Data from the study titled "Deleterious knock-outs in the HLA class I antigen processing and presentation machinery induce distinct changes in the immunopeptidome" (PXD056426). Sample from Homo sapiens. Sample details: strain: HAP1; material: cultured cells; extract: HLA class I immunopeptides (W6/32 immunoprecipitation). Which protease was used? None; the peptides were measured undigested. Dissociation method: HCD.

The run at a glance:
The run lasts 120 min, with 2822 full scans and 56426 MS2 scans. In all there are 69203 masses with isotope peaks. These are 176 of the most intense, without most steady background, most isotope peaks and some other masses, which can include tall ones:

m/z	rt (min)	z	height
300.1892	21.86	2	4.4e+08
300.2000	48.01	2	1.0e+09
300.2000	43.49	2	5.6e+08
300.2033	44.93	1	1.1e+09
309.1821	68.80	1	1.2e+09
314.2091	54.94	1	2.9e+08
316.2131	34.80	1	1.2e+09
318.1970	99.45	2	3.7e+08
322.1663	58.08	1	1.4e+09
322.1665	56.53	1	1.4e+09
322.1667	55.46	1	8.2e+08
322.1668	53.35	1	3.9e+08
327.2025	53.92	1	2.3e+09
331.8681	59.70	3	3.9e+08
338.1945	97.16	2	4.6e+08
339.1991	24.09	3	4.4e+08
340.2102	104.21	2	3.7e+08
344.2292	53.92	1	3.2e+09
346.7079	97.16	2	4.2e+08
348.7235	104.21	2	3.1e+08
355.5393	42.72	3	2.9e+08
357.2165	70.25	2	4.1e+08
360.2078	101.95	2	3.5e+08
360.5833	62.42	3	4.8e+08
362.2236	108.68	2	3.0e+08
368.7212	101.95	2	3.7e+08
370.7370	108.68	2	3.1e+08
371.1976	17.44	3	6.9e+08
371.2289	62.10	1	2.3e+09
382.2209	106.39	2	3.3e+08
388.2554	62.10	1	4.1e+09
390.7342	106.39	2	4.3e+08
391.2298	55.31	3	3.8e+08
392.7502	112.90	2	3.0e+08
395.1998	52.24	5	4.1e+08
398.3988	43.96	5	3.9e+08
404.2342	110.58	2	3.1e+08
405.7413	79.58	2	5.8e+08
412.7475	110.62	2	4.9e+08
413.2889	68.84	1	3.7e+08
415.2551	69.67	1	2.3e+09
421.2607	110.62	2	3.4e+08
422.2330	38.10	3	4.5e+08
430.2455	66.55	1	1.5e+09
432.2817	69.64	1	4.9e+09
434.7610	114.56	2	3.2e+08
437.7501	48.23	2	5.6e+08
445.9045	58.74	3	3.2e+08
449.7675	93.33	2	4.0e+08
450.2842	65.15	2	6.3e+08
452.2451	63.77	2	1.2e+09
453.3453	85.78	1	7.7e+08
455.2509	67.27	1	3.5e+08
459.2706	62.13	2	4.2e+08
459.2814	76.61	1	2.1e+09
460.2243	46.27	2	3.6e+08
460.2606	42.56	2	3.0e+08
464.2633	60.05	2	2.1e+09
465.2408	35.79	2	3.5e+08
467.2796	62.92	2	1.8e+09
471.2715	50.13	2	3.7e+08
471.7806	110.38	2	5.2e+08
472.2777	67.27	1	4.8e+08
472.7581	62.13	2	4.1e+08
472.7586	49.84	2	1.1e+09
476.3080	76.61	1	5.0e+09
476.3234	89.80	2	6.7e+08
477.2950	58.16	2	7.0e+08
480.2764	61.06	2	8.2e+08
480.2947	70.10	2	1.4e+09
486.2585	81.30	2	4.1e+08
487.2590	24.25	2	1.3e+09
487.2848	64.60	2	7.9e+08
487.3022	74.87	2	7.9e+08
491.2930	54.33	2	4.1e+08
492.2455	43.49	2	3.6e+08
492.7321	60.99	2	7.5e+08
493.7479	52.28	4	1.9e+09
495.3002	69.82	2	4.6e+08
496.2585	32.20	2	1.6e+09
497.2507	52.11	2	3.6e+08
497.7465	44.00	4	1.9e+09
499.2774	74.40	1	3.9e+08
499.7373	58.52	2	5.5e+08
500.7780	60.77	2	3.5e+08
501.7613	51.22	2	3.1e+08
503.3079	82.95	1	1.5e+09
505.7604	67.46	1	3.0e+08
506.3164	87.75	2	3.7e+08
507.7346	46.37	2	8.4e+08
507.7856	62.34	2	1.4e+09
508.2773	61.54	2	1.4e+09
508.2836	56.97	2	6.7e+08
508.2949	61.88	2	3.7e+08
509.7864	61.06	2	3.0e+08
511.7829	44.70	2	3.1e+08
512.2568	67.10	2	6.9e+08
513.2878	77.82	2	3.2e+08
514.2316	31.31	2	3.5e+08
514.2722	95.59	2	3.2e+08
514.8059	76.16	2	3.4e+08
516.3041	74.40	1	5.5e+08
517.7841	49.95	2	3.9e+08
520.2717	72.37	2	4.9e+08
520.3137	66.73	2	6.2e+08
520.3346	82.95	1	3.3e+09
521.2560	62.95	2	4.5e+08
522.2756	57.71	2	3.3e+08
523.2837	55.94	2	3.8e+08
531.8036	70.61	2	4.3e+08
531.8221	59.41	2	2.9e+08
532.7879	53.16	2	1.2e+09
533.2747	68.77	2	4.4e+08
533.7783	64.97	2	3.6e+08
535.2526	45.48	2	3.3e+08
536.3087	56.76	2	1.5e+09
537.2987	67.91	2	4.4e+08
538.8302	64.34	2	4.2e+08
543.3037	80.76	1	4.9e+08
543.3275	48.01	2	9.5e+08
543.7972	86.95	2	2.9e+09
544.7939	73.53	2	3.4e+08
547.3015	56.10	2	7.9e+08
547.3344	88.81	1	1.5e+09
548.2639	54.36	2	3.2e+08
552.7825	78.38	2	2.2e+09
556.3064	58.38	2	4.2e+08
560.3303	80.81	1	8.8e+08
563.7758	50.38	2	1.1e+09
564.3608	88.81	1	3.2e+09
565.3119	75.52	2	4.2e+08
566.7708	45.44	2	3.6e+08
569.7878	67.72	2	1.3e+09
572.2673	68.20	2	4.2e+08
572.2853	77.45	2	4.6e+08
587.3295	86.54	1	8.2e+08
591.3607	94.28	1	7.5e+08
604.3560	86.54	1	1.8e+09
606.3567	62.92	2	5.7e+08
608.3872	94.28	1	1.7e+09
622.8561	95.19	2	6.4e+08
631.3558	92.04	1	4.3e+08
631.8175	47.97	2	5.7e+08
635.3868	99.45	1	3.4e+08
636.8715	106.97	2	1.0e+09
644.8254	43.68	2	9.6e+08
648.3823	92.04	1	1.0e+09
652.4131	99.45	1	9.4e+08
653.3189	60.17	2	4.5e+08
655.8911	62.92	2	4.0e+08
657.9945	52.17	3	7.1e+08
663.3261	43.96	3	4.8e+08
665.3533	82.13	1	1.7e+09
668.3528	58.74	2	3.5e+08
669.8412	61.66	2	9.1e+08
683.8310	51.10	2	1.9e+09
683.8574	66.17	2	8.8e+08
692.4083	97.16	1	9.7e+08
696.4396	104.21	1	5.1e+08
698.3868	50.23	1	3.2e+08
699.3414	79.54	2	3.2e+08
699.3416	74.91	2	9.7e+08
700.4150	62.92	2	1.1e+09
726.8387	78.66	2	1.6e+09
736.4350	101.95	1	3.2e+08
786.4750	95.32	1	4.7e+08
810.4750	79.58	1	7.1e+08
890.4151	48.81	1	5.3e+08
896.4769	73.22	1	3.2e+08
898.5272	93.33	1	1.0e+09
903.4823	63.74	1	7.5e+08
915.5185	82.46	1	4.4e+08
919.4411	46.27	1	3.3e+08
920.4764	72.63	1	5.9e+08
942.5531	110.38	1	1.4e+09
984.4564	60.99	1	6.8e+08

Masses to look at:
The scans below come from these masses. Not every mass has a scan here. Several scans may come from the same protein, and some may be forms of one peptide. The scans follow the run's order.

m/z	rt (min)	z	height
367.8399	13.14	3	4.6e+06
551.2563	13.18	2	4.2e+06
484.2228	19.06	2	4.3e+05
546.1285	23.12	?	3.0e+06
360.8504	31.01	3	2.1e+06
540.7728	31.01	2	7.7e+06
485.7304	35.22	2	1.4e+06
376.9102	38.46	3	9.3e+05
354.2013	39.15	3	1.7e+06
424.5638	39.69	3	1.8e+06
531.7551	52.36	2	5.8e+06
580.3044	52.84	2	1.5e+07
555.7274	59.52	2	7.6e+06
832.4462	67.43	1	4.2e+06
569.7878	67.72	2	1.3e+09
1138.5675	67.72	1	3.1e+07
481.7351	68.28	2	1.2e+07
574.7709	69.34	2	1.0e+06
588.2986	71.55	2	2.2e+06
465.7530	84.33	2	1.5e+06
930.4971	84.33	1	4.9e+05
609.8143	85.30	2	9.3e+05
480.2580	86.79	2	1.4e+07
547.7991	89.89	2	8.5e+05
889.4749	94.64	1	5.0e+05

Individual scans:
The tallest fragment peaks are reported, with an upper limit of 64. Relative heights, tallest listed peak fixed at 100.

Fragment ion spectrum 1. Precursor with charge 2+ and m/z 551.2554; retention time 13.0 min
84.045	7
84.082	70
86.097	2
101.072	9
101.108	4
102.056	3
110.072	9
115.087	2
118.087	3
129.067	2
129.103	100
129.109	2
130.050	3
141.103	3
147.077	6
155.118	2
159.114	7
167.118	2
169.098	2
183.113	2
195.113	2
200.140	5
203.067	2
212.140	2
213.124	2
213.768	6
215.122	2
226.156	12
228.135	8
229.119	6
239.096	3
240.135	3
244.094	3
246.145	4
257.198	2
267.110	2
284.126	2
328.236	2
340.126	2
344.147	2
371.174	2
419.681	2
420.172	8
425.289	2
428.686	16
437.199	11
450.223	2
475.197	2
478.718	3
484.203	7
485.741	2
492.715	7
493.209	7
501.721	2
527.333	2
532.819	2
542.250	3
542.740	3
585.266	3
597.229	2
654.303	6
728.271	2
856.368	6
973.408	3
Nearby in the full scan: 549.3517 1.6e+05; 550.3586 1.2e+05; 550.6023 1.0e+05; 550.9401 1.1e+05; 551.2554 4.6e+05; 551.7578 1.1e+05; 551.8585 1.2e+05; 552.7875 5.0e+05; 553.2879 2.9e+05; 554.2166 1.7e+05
Sequence: KMQEHSDQV, very high, 99%
From: DNA replication licensing factor MCM7 (MCM7, P33993)
Matched peaks: 84.045 is E-H2O immonium, 84.082 is K-NH3 immonium, 101.072 is Q immonium, 101.108 is a1, 102.056 is E immonium, 110.072 is H immonium, 118.087 is y1, 228.135 is y2-H2O, 229.119 is y2-NH3, 246.145 is y2, 340.126 is internal HSD, 344.147 is y3-NH3, 371.174 is b6++, 419.681 is b7-H2O++, 420.172 is b7-NH3++, 428.686 is b7++, 484.203 is b8-NH3++, 492.715 is b8++, 542.250 is prec-H2O++, 542.740 is prec-NH3++, 585.266 is y5, 654.303 is b5, 856.368 is b7, 973.408 is y8

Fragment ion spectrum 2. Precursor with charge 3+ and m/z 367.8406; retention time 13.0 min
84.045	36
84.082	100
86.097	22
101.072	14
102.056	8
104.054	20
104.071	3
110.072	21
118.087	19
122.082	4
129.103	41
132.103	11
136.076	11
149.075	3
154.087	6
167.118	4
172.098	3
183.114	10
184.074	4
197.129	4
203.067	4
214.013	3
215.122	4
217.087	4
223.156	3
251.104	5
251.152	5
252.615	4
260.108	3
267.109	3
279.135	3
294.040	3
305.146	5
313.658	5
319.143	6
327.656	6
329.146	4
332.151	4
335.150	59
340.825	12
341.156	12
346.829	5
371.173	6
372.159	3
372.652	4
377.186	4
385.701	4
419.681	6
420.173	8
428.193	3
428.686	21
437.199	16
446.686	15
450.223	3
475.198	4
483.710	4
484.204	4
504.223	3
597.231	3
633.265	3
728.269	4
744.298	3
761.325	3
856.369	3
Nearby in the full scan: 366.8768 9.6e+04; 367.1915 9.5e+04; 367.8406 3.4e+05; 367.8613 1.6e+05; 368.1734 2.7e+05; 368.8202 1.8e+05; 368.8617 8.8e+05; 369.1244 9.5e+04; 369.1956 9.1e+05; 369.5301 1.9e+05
The same neutral mass as scan 1, at another charge and at about the same time. The peaks in common include that scan's b6++, b7, b7++ and y1.
Sequence: KMQEHSDQV, very high, 98%
From: DNA replication licensing factor MCM7 (MCM7, P33993)
Matched peaks: 84.045 is E-H2O immonium, 84.082 is K-NH3 immonium, 101.072 is Q immonium, 102.056 is E immonium, 104.054 is M immonium, 110.072 is H immonium, 118.087 is y1, 319.143 is b5-NH3++, 327.656 is b5++, 371.173 is b6++, 419.681 is b7-H2O++, 420.173 is b7-NH3++, 428.686 is b7++, 483.710 is b8-H2O++, 484.204 is b8-NH3++, 856.369 is b7

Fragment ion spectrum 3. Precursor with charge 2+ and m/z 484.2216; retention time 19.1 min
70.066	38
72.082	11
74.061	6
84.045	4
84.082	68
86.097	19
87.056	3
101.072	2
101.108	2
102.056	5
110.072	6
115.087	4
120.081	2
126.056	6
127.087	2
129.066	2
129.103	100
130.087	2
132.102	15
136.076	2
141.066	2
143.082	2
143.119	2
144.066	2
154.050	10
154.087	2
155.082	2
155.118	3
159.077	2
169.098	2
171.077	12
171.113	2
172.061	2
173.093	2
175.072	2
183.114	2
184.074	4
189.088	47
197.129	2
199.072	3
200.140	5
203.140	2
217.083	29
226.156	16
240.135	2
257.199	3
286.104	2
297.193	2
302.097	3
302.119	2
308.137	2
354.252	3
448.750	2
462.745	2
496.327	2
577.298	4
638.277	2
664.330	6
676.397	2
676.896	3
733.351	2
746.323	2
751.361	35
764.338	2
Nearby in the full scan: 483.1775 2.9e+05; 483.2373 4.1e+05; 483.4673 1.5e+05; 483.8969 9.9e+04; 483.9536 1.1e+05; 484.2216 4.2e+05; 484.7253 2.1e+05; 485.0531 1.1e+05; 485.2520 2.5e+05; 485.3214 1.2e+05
Sequence: SESSSRDSL, very high, 98%
From: IQ motif and SEC7 domain-containing protein 1 (IQSEC1, Q6DN90)
Matched peaks: 84.045 is E-H2O immonium, 86.097 is L/I immonium, 102.056 is E immonium, 132.102 is y1, 189.088 is a2, 199.072 is b2-H2O, 217.083 is b2, 286.104 is b3-H2O, 577.298 is y5, 664.330 is y6, 733.351 is y7-H2O, 751.361 is y7

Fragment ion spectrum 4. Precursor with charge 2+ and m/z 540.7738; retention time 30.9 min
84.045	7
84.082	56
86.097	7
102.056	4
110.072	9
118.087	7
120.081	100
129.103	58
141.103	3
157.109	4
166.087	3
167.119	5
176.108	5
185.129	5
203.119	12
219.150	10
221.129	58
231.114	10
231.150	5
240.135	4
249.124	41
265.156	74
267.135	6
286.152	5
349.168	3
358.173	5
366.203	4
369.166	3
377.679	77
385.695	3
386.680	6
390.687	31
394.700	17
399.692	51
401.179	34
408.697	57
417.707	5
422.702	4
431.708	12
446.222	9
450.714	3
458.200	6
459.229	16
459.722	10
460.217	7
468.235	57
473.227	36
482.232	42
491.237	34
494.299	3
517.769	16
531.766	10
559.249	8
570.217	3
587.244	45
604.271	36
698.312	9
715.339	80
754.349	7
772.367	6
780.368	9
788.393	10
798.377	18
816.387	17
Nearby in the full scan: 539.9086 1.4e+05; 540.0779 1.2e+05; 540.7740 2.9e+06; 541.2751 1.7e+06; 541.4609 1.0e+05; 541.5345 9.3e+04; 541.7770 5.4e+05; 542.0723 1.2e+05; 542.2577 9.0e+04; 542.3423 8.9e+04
Sequence: REDGEKTFV, very high, 99%
From: Polycomb protein SUZ12 (SUZ12, Q15022)
Matched peaks: 84.045 is E-H2O immonium, 84.082 is K-NH3 immonium, 102.056 is E immonium, 118.087 is y1, 120.081 is F immonium, 221.129 is internal TF-CO, 231.114 is internal TF-H2O, 249.124 is internal TF, 265.156 is y2, 286.152 is b2, 349.168 is b6-H2O++, 358.173 is b6++, 366.203 is y3, 399.692 is b7-H2O++, 401.179 is b3, 408.697 is b7++, 458.200 is b4, 473.227 is b8-H2O++, 482.232 is b8++, 494.299 is y4, 531.766 is prec-H2O++, 559.249 is a5, 570.217 is b5-NH3, 587.244 is b5, 698.312 is b6-NH3, 715.339 is b6, 788.393 is a7, 798.377 is b7-H2O, 816.387 is b7

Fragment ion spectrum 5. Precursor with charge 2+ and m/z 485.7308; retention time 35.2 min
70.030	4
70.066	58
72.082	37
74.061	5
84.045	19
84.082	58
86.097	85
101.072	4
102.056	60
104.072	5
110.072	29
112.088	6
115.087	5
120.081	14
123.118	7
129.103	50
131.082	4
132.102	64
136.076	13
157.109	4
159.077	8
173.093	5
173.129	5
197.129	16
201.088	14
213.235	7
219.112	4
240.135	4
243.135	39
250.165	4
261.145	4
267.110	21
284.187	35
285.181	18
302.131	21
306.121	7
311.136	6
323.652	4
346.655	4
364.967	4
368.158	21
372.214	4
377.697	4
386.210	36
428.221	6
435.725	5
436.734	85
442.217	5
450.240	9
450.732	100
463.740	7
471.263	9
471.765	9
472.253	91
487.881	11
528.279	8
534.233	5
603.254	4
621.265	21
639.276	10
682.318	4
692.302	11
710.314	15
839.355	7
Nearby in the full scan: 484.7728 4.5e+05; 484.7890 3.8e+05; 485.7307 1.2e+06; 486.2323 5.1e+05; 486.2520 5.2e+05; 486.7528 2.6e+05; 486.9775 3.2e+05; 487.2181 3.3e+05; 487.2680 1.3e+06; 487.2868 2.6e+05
Sequence: HETPSSAEL, very high, 99%
From: Mitochondrial intermembrane space import and assembly protein 40 (CHCHD4, Q8N4Q1)
Matched peaks: 70.066 is P immonium, 74.061 is T immonium, 84.045 is E-H2O immonium, 86.097 is L/I immonium, 102.056 is E immonium, 110.072 is H immonium, 132.102 is y1, 243.135 is y2-H2O, 261.145 is y2, 267.110 is b2, 311.136 is b6-H2O++, 346.655 is b7-H2O++, 368.158 is b3, 534.233 is b5-H2O, 621.265 is b6-H2O, 639.276 is b6, 682.318 is a7, 692.302 is b7-H2O, 710.314 is b7, 839.355 is b8

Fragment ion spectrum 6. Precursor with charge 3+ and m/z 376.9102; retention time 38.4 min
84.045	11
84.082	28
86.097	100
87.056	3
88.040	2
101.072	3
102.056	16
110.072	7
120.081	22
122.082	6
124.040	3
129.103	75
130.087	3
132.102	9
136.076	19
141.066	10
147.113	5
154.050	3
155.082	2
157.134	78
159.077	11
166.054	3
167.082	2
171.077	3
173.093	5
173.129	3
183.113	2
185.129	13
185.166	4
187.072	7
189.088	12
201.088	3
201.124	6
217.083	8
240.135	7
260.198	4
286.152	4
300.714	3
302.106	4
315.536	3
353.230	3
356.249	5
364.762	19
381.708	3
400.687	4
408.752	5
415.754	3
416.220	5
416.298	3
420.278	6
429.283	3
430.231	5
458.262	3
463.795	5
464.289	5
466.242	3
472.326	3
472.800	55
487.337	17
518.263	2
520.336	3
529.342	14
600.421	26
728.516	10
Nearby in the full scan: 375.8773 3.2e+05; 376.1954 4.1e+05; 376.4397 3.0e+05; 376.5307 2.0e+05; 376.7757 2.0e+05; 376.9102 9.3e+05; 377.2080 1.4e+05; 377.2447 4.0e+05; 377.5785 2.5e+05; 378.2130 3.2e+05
Sequence: ALSEKLARLK, very high, 99%
From: HAUS augmin-like complex subunit 1 (HAUS1, Q96CS2)
Matched peaks: 84.045 is E-H2O immonium, 84.082 is K-NH3 immonium, 86.097 is L/I immonium, 102.056 is E immonium, 129.103 is y1-H2O, 130.087 is y1-NH3, 147.113 is y1, 157.134 is a2, 173.129 is internal LS-CO, 183.113 is internal LS-H2O, 185.129 is b2, 189.088 is internal SE-CO, 201.124 is internal LS, 217.083 is internal SE, 260.198 is y2, 300.714 is y5++, 315.536 is y8+++, 353.230 is y9+++, 356.249 is y6-NH3++, 364.762 is y6++, 416.298 is y3, 420.278 is y7-H2O++, 429.283 is y7++, 458.262 is internal LSEK, 463.795 is y8-H2O++, 464.289 is y8-NH3++, 472.800 is y8++, 487.337 is y4, 520.336 is y9-H2O++, 529.342 is y9++, 600.421 is y5, 728.516 is y6

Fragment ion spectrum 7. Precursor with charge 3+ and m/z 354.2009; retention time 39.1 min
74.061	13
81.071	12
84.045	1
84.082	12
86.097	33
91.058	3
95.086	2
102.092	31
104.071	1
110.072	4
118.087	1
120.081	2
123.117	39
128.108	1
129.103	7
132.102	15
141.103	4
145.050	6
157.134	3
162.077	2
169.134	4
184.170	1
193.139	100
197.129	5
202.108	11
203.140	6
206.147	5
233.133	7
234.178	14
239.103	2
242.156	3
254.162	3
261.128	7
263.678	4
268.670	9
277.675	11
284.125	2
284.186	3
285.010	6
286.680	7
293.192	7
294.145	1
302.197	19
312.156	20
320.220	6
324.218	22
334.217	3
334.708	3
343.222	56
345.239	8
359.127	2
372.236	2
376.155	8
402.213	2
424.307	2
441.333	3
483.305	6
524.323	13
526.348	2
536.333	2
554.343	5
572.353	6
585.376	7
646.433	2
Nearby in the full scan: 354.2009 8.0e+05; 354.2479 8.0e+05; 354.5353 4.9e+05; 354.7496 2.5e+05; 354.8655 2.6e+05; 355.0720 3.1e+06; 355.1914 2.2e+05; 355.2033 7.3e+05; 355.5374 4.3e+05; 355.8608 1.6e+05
Sequence: M(ox)IDPRTKAL, high, 95%
From: WD repeat-containing protein 75 (WDR75, Q8IWA0)
Matched peaks: 74.061 is T immonium, 84.082 is K-NH3 immonium, 86.097 is L/I immonium, 132.102 is y1, 197.129 is b2-CH4SO, 203.140 is y2, 233.133 is a2, 261.128 is b2, 312.156 is b3-CH4SO, 334.217 is y6-H2O++, 334.708 is y6-NH3++, 343.222 is y6++, 376.155 is b3, 483.305 is internal PRTK, 554.343 is internal PRTKA

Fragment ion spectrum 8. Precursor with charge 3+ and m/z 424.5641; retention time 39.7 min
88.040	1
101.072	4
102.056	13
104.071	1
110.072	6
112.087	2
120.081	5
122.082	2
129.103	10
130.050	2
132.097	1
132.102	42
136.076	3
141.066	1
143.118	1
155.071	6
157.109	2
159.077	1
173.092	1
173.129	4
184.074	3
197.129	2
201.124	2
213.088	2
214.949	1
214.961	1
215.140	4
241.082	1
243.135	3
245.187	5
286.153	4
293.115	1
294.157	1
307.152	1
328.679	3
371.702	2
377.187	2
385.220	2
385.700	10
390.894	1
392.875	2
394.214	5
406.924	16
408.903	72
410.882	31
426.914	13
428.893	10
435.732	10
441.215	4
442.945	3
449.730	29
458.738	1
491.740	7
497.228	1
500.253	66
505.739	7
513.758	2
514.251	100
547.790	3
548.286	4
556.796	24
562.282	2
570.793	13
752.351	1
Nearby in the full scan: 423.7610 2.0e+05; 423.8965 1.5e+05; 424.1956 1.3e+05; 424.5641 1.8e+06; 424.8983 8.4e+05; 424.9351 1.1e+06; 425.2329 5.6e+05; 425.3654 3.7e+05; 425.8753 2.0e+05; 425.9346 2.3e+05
Sequence: REVDRNQELL, very high, 99%
From: Mitotic spindle assembly checkpoint protein MAD1 (MAD1L1, Q9Y6D9)
Matched peaks: 88.040 is D immonium, 101.072 is Q immonium, 102.056 is E immonium, 112.087 is R-NH3 immonium, 132.102 is y1, 215.140 is internal EL-CO, 243.135 is internal EL, 245.187 is y2, 286.153 is b2, 328.679 is b5++, 377.187 is b6-NH3++, 385.220 is b3, 385.700 is b6++, 441.215 is b7-NH3++, 449.730 is b7++, 500.253 is b4, 505.739 is b8-NH3++, 514.251 is b8++, 562.282 is b9-NH3++, 570.793 is b9++

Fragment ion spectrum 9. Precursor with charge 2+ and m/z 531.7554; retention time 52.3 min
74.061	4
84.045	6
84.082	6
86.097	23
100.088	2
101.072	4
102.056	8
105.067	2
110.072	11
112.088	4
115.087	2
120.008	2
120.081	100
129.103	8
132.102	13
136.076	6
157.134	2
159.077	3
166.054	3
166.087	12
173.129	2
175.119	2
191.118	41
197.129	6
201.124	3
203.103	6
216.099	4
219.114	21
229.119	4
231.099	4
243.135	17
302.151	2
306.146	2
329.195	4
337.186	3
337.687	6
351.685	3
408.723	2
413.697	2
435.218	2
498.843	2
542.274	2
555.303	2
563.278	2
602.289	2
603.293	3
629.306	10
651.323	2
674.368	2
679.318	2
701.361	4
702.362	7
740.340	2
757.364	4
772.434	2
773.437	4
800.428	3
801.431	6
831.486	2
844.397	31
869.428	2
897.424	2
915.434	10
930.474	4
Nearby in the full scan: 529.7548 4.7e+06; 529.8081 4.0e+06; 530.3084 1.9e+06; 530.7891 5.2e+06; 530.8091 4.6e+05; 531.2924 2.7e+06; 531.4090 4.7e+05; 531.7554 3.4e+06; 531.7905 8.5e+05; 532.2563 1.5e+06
Sequence: FASQSRGYF, very high, 99%
From: Neuromedin-U (NMU, P48645)
Matched peaks: 84.045 is Q-NH3 immonium, 101.072 is Q immonium, 112.088 is R-NH3 immonium, 120.081 is F immonium, 136.076 is Y immonium, 159.077 is internal AS, 166.087 is y1, 191.118 is a2, 216.099 is internal SQ, 219.114 is b2, 306.146 is b3, 413.697 is y7-H2O++, 542.274 is y4, 629.306 is y5, 740.340 is y6-NH3, 757.364 is y6, 844.397 is y7, 869.428 is a8, 897.424 is b8, 915.434 is y8

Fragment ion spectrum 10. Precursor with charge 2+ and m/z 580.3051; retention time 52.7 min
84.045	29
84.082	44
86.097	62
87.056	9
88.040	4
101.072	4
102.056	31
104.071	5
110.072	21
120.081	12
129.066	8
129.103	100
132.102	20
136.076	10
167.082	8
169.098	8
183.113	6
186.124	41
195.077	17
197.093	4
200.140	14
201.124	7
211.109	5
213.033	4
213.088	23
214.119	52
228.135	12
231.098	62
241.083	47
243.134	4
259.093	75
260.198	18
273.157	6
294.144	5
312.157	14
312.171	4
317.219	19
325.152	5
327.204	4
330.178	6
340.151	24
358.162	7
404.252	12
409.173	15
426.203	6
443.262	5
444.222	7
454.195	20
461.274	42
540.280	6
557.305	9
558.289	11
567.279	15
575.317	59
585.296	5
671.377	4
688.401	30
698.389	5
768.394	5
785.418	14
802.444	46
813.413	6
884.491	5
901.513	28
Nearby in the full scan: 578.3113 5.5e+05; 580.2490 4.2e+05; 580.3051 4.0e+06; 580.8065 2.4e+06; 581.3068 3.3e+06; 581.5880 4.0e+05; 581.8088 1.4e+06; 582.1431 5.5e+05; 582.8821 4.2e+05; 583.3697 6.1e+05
Sequence: EEVNLNGSGKL, very high, 99%
From: T-complex protein 1 subunit delta (CCT4, P50991)
Matched peaks: 84.045 is E-H2O immonium, 84.082 is K-NH3 immonium, 86.097 is L/I immonium, 87.056 is N immonium, 102.056 is a1, 132.102 is y1, 186.124 is internal GK, 200.140 is internal NL-CO, 214.119 is internal VN, 228.135 is internal NL, 231.098 is a2, 241.083 is b2-H2O, 259.093 is b2, 260.198 is y2, 273.157 is internal SGK, 317.219 is y3, 327.204 is internal VNL, 330.178 is internal GSGK, 340.151 is b3-H2O, 358.162 is b3, 404.252 is y4, 443.262 is y5-H2O, 454.195 is b4-H2O, 461.274 is y5, 557.305 is y6-H2O, 558.289 is y6-NH3, 567.279 is b5-H2O, 575.317 is y6, 585.296 is b5, 671.377 is y7-NH3, 688.401 is y7, 785.418 is y8-NH3, 802.444 is y8, 884.491 is y9-NH3, 901.513 is y9

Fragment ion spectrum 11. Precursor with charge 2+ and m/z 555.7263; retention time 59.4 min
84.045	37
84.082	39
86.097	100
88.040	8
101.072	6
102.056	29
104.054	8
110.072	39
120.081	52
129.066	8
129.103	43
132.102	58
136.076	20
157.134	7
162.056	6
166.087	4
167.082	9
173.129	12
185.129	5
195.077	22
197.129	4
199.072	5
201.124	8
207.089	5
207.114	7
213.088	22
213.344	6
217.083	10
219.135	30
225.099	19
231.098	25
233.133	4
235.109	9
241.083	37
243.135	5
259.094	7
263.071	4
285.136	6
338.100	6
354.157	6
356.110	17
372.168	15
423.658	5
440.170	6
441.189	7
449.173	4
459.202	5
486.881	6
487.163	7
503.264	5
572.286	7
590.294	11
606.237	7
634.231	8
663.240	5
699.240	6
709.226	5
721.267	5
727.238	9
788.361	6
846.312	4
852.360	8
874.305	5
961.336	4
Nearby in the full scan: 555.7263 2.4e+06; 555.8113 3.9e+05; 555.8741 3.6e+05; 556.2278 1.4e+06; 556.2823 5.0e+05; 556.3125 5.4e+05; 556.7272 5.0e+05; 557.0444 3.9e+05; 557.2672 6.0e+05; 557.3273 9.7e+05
Sequence: EEDM(ox)SHFSL, very high, 99%
From: Polycomb group RING finger protein 6 (PCGF6, Q9BYE7)
Matched peaks: 84.045 is E-H2O immonium, 86.097 is L/I immonium, 88.040 is D immonium, 102.056 is a1, 104.054 is M immonium, 110.072 is H immonium, 120.081 is F immonium, 132.102 is y1, 201.124 is y2-H2O, 207.089 is internal SH-H2O, 207.114 is internal FS-CO, 219.135 is y2, 225.099 is internal SH, 231.098 is a2, 235.109 is internal FS, 241.083 is b2-H2O, 259.094 is b2, 263.071 is internal DM(ox), 285.136 is internal HF, 354.157 is internal SHF-H2O, 356.110 is b3-H2O, 372.168 is internal SHF, 459.202 is internal SHFS, 487.163 is internal DM(ox)SH, 503.264 is y4, 572.286 is y5-H2O, 590.294 is y5, 727.238 is b6-H2O, 788.361 is y7-CH4SO, 852.360 is y7, 874.305 is b7-H2O, 961.336 is b8-H2O

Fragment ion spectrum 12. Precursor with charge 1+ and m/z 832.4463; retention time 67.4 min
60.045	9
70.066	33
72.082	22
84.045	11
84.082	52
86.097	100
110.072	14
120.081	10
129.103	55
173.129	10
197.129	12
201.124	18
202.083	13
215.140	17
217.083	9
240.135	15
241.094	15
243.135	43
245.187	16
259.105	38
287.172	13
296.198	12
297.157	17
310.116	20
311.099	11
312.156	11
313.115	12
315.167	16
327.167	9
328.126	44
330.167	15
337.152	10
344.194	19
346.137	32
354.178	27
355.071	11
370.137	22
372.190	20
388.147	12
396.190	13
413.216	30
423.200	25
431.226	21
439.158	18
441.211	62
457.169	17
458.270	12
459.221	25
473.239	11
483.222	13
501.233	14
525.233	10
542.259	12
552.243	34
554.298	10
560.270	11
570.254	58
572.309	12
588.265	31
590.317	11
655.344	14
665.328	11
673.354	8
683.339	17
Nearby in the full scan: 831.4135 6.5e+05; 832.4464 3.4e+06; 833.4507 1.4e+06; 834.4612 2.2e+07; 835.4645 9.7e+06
Sequence: LESGGGSIL, high, 95%
From: SUN domain-containing protein 1 (SUN1, O94901)
Matched peaks: 60.045 is S immonium, 84.045 is E-H2O immonium, 86.097 is L/I immonium, 202.083 is internal SGG, 215.140 is a2, 243.135 is b2, 245.187 is y2, 259.105 is internal SGGG, 315.167 is internal GGSI, 330.167 is b3, 473.239 is a6, 483.222 is b6-H2O, 501.233 is b6, 560.270 is a7, 570.254 is b7-H2O, 572.309 is y7-H2O, 588.265 is b7, 590.317 is y7, 683.339 is b8-H2O

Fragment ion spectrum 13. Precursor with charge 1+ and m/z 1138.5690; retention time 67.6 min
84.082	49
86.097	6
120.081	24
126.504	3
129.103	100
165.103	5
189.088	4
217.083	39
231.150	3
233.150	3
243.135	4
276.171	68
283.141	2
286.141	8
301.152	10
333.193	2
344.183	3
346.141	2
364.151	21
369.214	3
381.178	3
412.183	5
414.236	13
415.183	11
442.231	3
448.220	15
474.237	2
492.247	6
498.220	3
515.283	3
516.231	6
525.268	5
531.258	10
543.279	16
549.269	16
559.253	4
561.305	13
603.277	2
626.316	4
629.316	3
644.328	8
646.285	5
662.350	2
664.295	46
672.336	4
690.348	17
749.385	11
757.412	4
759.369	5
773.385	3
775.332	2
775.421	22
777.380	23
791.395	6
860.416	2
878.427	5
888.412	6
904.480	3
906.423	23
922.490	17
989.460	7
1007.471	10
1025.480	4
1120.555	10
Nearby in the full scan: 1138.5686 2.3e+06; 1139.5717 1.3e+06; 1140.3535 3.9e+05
Sequence: SEFKGDLETL, very high, 99%
From: Cold shock domain-containing protein E1 (CSDE1, O75534)
Matched peaks: 84.082 is K-NH3 immonium, 86.097 is L/I immonium, 120.081 is F immonium, 189.088 is a2, 217.083 is b2, 233.150 is y2, 243.135 is internal LE, 276.171 is internal FK, 286.141 is internal GDL, 301.152 is internal KGD, 333.193 is internal FKG, 344.183 is y3-H2O, 364.151 is b3, 414.236 is internal KGDL, 415.183 is internal GDLE, 448.220 is internal FKGD, 492.247 is b4, 531.258 is b5-H2O, 549.269 is b5, 629.316 is y6-H2O, 646.285 is b6-H2O, 664.295 is b6, 749.385 is a7, 757.412 is y7-H2O, 759.369 is b7-H2O, 775.421 is y7, 777.380 is b7, 878.427 is a8, 888.412 is b8-H2O, 904.480 is y8-H2O, 906.423 is b8, 922.490 is y8, 989.460 is b9-H2O, 1007.471 is b9, 1120.555 is prec-H2O

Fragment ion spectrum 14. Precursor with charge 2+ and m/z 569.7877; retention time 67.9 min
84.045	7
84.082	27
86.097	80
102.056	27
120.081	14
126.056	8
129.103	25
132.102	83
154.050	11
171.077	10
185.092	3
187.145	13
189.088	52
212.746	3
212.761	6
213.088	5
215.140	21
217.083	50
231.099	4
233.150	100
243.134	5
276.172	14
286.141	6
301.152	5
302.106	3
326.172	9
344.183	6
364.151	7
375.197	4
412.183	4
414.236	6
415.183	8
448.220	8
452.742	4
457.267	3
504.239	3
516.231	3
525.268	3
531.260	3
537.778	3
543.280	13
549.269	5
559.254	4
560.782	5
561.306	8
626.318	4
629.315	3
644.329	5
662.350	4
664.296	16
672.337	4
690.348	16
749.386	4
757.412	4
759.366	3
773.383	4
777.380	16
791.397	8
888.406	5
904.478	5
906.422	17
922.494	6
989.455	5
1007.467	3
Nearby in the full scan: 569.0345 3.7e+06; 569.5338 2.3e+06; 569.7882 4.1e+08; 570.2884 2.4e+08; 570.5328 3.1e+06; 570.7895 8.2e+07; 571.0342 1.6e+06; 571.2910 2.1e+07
Same neutral mass as scan 13, in a different charge state and at about the same time. Recurring here: that scan's b3, b5, b6, b7, b8, b9, y2 and y8.
Sequence: SEFKGDLETL, very high, 99%
From: Cold shock domain-containing protein E1 (CSDE1, O75534)
Matched peaks: 84.045 is E-H2O immonium, 84.082 is K-NH3 immonium, 86.097 is L/I immonium, 102.056 is E immonium, 120.081 is F immonium, 132.102 is y1, 189.088 is a2, 213.088 is internal ET-H2O, 215.140 is y2-H2O, 217.083 is b2, 231.099 is internal ET, 233.150 is y2, 243.134 is internal LE, 276.172 is internal FK, 286.141 is internal GDL, 301.152 is internal KGD, 344.183 is y3-H2O, 364.151 is b3, 414.236 is internal KGDL, 415.183 is internal GDLE, 448.220 is internal FKGD, 452.742 is y8-H2O++, 457.267 is y4-H2O, 504.239 is b9++, 531.260 is b5-H2O, 549.269 is b5, 560.782 is prec-H2O++, 629.315 is y6-H2O, 664.296 is b6, 749.386 is a7, 757.412 is y7-H2O, 759.366 is b7-H2O, 777.380 is b7, 888.406 is b8-H2O, 904.478 is y8-H2O, 906.422 is b8, 922.494 is y8, 989.455 is b9-H2O, 1007.467 is b9

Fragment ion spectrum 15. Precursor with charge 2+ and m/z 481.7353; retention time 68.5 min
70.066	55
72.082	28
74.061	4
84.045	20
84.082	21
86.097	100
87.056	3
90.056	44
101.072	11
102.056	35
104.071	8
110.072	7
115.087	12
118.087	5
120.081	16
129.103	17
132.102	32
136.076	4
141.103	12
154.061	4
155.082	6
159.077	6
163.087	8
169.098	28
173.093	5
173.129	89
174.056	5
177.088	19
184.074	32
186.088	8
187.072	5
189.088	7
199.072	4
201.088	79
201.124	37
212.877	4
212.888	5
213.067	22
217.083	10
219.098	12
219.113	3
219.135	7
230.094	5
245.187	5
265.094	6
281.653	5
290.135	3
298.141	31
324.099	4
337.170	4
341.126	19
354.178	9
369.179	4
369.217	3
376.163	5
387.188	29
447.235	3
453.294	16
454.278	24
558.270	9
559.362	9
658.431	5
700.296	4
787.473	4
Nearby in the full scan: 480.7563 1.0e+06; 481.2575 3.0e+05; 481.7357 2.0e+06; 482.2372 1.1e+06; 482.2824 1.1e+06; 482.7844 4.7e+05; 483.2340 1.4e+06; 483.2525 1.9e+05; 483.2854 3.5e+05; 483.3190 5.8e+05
Sequence: not identified

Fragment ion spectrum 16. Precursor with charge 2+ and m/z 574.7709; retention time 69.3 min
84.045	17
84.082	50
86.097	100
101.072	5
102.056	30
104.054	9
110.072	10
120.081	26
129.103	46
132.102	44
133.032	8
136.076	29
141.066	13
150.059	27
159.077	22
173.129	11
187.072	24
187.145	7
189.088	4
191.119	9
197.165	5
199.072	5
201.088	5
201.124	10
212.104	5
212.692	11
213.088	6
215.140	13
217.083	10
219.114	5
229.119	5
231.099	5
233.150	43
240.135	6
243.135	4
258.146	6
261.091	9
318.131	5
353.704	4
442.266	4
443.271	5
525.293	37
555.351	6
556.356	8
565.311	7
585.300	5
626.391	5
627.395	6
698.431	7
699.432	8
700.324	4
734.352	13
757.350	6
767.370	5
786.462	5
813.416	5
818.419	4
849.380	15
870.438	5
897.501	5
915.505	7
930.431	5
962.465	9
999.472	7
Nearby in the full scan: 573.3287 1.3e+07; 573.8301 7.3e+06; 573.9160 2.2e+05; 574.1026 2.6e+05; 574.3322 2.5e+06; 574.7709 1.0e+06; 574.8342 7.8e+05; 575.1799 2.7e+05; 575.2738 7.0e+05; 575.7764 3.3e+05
Sequence: GELDARDLEM, very high, 99%
From: Sororin (CDCA5, Q96FF9)
Matched peaks: 84.045 is E-H2O immonium, 86.097 is L/I immonium, 102.056 is E immonium, 104.054 is M immonium, 150.059 is y1, 159.077 is a2, 187.072 is b2, 261.091 is y2-H2O, 734.352 is y6, 757.350 is b7, 849.380 is y7, 870.438 is b8, 962.465 is y8, 999.472 is b9

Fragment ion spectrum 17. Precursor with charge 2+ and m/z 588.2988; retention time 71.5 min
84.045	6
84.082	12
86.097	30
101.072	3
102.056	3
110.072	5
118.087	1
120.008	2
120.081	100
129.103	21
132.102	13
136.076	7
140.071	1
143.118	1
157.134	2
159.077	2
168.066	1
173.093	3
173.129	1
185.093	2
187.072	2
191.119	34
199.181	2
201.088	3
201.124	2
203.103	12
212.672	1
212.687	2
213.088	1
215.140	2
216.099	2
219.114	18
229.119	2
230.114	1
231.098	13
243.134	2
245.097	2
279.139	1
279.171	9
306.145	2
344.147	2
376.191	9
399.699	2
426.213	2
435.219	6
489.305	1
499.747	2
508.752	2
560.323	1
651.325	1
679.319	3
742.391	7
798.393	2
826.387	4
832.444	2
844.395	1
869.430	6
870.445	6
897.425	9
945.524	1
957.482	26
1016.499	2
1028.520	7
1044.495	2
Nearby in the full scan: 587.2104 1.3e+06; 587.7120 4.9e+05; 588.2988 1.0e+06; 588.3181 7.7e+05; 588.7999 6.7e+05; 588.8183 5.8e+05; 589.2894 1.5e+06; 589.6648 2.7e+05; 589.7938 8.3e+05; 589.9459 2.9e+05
Against scan 9, the neutral mass is about 113.09 Da heavier. The peaks in common include that scan's b2, b3 and b8. Shifted by that mass: that scan's y1 to 279.171 (y2 here), y5 to 742.391 (y6 here), y6 to 870.445 (y7 here), y7 to 957.482 (y8 here), y8 to 1028.520 (y9 here).
Sequence: FASQSRGYFL, very high, 99%
From: Neuromedin-U (NMU, P48645)
Matched peaks: 84.045 is Q-NH3 immonium, 86.097 is L/I immonium, 101.072 is Q immonium, 120.081 is F immonium, 132.102 is y1, 136.076 is Y immonium, 159.077 is internal AS, 191.119 is a2, 216.099 is internal SQ, 219.114 is b2, 279.171 is y2, 306.145 is b3, 742.391 is y6, 869.430 is a8, 870.445 is y7, 897.425 is b8, 957.482 is y8, 1016.499 is a9, 1028.520 is y9, 1044.495 is b9

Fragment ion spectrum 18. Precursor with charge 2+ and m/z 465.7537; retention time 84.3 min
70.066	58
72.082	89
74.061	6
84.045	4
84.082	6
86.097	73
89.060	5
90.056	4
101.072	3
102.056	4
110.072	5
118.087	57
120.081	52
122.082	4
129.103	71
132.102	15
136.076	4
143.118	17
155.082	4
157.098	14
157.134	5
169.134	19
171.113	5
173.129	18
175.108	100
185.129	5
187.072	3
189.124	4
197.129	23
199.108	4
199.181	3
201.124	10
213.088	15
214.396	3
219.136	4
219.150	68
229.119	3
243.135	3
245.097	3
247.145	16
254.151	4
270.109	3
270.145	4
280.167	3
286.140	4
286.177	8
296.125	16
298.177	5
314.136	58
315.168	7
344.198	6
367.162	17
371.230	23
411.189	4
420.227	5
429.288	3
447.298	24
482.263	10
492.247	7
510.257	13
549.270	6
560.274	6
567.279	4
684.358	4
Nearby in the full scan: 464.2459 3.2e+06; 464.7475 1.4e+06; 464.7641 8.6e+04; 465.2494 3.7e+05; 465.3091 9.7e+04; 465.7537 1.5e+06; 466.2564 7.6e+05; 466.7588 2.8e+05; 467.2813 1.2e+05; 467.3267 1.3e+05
Sequence: FVPDTPVGV, very high, 99%
From: IQ motif and SEC7 domain-containing protein 1 (IQSEC1, Q6DN90)
Matched peaks: 70.066 is P immonium, 72.082 is V immonium, 74.061 is T immonium, 118.087 is y1, 120.081 is F immonium, 157.098 is y2-H2O, 169.134 is internal VP-CO, 171.113 is internal TP-CO, 175.108 is y2, 197.129 is internal VP, 199.108 is internal TP, 213.088 is internal PD, 219.150 is a2, 247.145 is b2, 254.151 is internal PVG, 280.167 is internal TPV-H2O, 296.125 is internal PDT-H2O, 298.177 is internal TPV, 314.136 is internal PDT, 344.198 is b3, 371.230 is y4, 411.189 is internal PDTP, 510.257 is internal PDTPV, 560.274 is b5, 567.279 is internal PDTPVG, 684.358 is y7

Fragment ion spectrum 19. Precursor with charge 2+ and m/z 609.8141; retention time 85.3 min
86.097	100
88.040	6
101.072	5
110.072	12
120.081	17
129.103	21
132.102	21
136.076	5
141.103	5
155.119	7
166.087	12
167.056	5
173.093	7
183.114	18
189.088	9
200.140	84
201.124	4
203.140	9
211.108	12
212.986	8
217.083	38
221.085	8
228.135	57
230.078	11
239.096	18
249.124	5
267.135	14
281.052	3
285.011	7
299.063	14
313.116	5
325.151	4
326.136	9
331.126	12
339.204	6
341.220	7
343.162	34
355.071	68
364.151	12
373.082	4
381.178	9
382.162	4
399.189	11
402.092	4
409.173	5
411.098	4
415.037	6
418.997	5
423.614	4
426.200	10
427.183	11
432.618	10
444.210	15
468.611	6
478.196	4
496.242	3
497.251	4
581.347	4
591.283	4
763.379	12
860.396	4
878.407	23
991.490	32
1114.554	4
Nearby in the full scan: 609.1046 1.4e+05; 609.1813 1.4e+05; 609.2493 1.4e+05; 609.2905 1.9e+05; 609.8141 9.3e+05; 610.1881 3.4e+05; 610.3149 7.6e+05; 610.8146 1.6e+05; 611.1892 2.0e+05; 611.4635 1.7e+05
Sequence: NLLDDRGMTAL, very high, 99%
From: Capping protein, Arp2/3 and myosin-I linker protein 2 (CARMIL2, Q6F5E8)
Matched peaks: 86.097 is L/I immonium, 88.040 is D immonium, 132.102 is y1, 173.093 is internal TA, 200.140 is a2, 203.140 is y2, 211.108 is b2-NH3, 228.135 is b2, 341.220 is b3, 763.379 is y7, 860.396 is y8-H2O, 878.407 is y8, 991.490 is y9

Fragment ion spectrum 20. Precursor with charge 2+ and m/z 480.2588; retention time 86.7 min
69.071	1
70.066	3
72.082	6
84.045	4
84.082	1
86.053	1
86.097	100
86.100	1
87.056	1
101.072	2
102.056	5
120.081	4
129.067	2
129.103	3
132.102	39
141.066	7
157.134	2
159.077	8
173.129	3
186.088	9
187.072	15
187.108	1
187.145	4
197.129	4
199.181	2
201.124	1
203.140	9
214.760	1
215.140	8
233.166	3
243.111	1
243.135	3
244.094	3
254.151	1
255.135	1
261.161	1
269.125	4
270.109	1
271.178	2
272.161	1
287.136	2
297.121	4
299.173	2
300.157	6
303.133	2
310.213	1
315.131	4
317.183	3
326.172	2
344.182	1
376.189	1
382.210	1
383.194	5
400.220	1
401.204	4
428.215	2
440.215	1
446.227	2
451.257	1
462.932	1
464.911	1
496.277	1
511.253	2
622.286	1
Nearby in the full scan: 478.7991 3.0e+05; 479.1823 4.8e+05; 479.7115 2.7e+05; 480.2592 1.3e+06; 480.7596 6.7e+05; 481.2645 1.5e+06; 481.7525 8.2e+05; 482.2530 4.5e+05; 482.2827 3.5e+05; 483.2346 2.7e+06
Sequence: GELTLEGGAL, very high, 99%
From: DNA replication licensing factor MCM7 (MCM7, P33993)
Matched peaks: 84.045 is E-H2O immonium, 86.097 is L/I immonium, 101.072 is internal GA-CO, 102.056 is E immonium, 129.067 is internal GA, 132.102 is y1, 159.077 is a2, 186.088 is internal GGA, 187.072 is b2, 187.145 is internal LT-CO, 197.129 is internal LT-H2O, 203.140 is y2, 215.140 is internal LT, 243.135 is internal EL, 244.094 is internal EGG, 272.161 is a3, 299.173 is y4-H2O, 300.157 is b3, 315.131 is internal EGGA, 317.183 is y4, 326.172 is internal ELT-H2O, 344.182 is internal ELT, 383.194 is b4-H2O, 401.204 is b4, 428.215 is y5-H2O, 446.227 is y5, 496.277 is b5-H2O

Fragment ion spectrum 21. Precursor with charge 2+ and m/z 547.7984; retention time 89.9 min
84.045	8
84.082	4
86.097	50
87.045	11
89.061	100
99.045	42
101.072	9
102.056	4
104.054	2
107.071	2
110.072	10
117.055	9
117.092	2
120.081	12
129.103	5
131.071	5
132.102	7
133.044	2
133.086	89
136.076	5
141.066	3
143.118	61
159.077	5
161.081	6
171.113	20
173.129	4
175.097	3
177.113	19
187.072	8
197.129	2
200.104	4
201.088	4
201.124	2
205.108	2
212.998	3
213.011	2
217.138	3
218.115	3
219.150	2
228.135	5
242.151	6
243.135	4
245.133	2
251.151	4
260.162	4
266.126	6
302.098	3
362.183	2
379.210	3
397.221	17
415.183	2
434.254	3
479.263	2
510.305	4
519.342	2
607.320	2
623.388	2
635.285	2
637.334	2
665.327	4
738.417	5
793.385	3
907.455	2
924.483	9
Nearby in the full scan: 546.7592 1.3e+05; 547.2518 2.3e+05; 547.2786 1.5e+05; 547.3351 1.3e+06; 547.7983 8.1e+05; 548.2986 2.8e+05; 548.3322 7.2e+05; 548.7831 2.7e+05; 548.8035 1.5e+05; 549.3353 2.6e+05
Sequence: GLGEDIIHQL, very high, 99%
From: WD repeat-containing protein 75 (WDR75, Q8IWA0)
Matched peaks: 84.045 is E-H2O immonium, 86.097 is L/I immonium, 101.072 is Q immonium, 102.056 is E immonium, 110.072 is H immonium, 132.102 is y1, 143.118 is a2, 171.113 is b2, 228.135 is b3, 242.151 is y2-H2O, 243.135 is y2-NH3, 260.162 is y2, 302.098 is internal GED, 379.210 is y3-H2O, 397.221 is y3, 415.183 is internal LGED, 479.263 is internal DIIH, 510.305 is y4, 623.388 is y5, 738.417 is y6, 907.455 is y8-NH3, 924.483 is y8

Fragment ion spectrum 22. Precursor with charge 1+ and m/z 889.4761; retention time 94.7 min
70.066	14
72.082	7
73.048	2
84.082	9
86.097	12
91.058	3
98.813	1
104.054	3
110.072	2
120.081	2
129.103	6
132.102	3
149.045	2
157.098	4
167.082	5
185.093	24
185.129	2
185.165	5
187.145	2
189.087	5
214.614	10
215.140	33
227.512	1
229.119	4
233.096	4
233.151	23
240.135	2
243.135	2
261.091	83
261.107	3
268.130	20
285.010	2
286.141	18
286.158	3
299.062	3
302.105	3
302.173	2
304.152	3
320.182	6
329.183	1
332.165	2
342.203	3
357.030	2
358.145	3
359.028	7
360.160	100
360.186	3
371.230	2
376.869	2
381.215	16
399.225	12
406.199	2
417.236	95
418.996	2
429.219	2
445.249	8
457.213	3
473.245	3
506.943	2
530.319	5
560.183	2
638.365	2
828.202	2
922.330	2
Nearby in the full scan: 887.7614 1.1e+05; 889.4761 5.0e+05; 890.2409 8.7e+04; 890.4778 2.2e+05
Sequence: MEVIPSTL, high, 95%
From: T-complex protein 1 subunit delta (CCT4, P50991)
Matched peaks: 70.066 is P immonium, 72.082 is V immonium, 86.097 is L/I immonium, 104.054 is M immonium, 132.102 is y1, 157.098 is internal PS-CO, 167.082 is internal PS-H2O, 185.093 is internal PS, 189.087 is internal ST, 215.140 is y2-H2O, 229.119 is internal EV, 233.096 is a2, 233.151 is y2, 261.091 is b2, 268.130 is internal PST-H2O, 286.141 is internal PST, 302.173 is y3-H2O, 320.182 is y3, 332.165 is a3, 342.203 is internal EVI, 360.160 is b3, 399.225 is y4-H2O, 417.236 is y4, 445.249 is a4, 473.245 is b4, 530.319 is y5

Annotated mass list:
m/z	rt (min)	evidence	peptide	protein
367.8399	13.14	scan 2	KMQEHSDQV	MCM7
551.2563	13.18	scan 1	KMQEHSDQV	MCM7
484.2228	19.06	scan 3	SESSSRDSL	IQSEC1
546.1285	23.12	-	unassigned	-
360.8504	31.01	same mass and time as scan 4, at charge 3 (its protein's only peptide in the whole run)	REDGEKTFV	SUZ12 (rests on one peptide)
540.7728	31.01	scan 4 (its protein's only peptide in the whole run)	REDGEKTFV	SUZ12 (rests on one peptide)
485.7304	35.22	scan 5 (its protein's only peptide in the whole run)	HETPSSAEL	CHCHD4 (rests on one peptide)
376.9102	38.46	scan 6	ALSEKLARLK	HAUS1
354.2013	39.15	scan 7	M(ox)IDPRTKAL	WDR75
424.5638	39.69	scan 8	REVDRNQELL	MAD1L1
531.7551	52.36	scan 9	FASQSRGYF	NMU
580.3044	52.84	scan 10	EEVNLNGSGKL	CCT4
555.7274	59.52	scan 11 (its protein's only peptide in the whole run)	EEDM(ox)SHFSL	PCGF6 (rests on one peptide)
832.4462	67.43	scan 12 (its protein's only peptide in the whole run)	LESGGGSIL	SUN1 (rests on one peptide)
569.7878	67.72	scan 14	SEFKGDLETL	CSDE1
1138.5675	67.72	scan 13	SEFKGDLETL	CSDE1
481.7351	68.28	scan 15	unassigned	-
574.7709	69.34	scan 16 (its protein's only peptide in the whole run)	GELDARDLEM	CDCA5 (rests on one peptide)
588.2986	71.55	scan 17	FASQSRGYFL	NMU
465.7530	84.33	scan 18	FVPDTPVGV	IQSEC1
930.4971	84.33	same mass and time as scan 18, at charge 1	FVPDTPVGV	IQSEC1
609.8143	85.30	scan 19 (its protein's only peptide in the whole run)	NLLDDRGMTAL	CARMIL2 (rests on one peptide)
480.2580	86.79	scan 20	GELTLEGGAL	MCM7
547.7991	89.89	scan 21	GLGEDIIHQL	WDR75
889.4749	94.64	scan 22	MEVIPSTL	CCT4

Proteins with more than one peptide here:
- Scans 1, 2 and 20: 2 peptides of DNA replication licensing factor MCM7 (MCM7, P33993). These scans cover residues 236-244 and 425-434 of its 719 residues.
- Scans 3 and 18: 2 peptides of IQ motif and SEC7 domain-containing protein 1 (IQSEC1, Q6DN90). These scans cover residues 487-495 and 551-559 of its 963 residues.
- Scans 7 and 21: 2 peptides of WD repeat-containing protein 75 (WDR75, Q8IWA0). These scans cover residues 341-349 and 799-808 of its 830 residues.
- Scans 9 and 17: 2 peptides of Neuromedin-U (NMU, P48645). These scans cover residues 152-161 of its 174 residues.
- Scans 10 and 22: 2 peptides of T-complex protein 1 subunit delta (CCT4, P50991). These scans cover residues 363-373 and 458-465 of its 539 residues.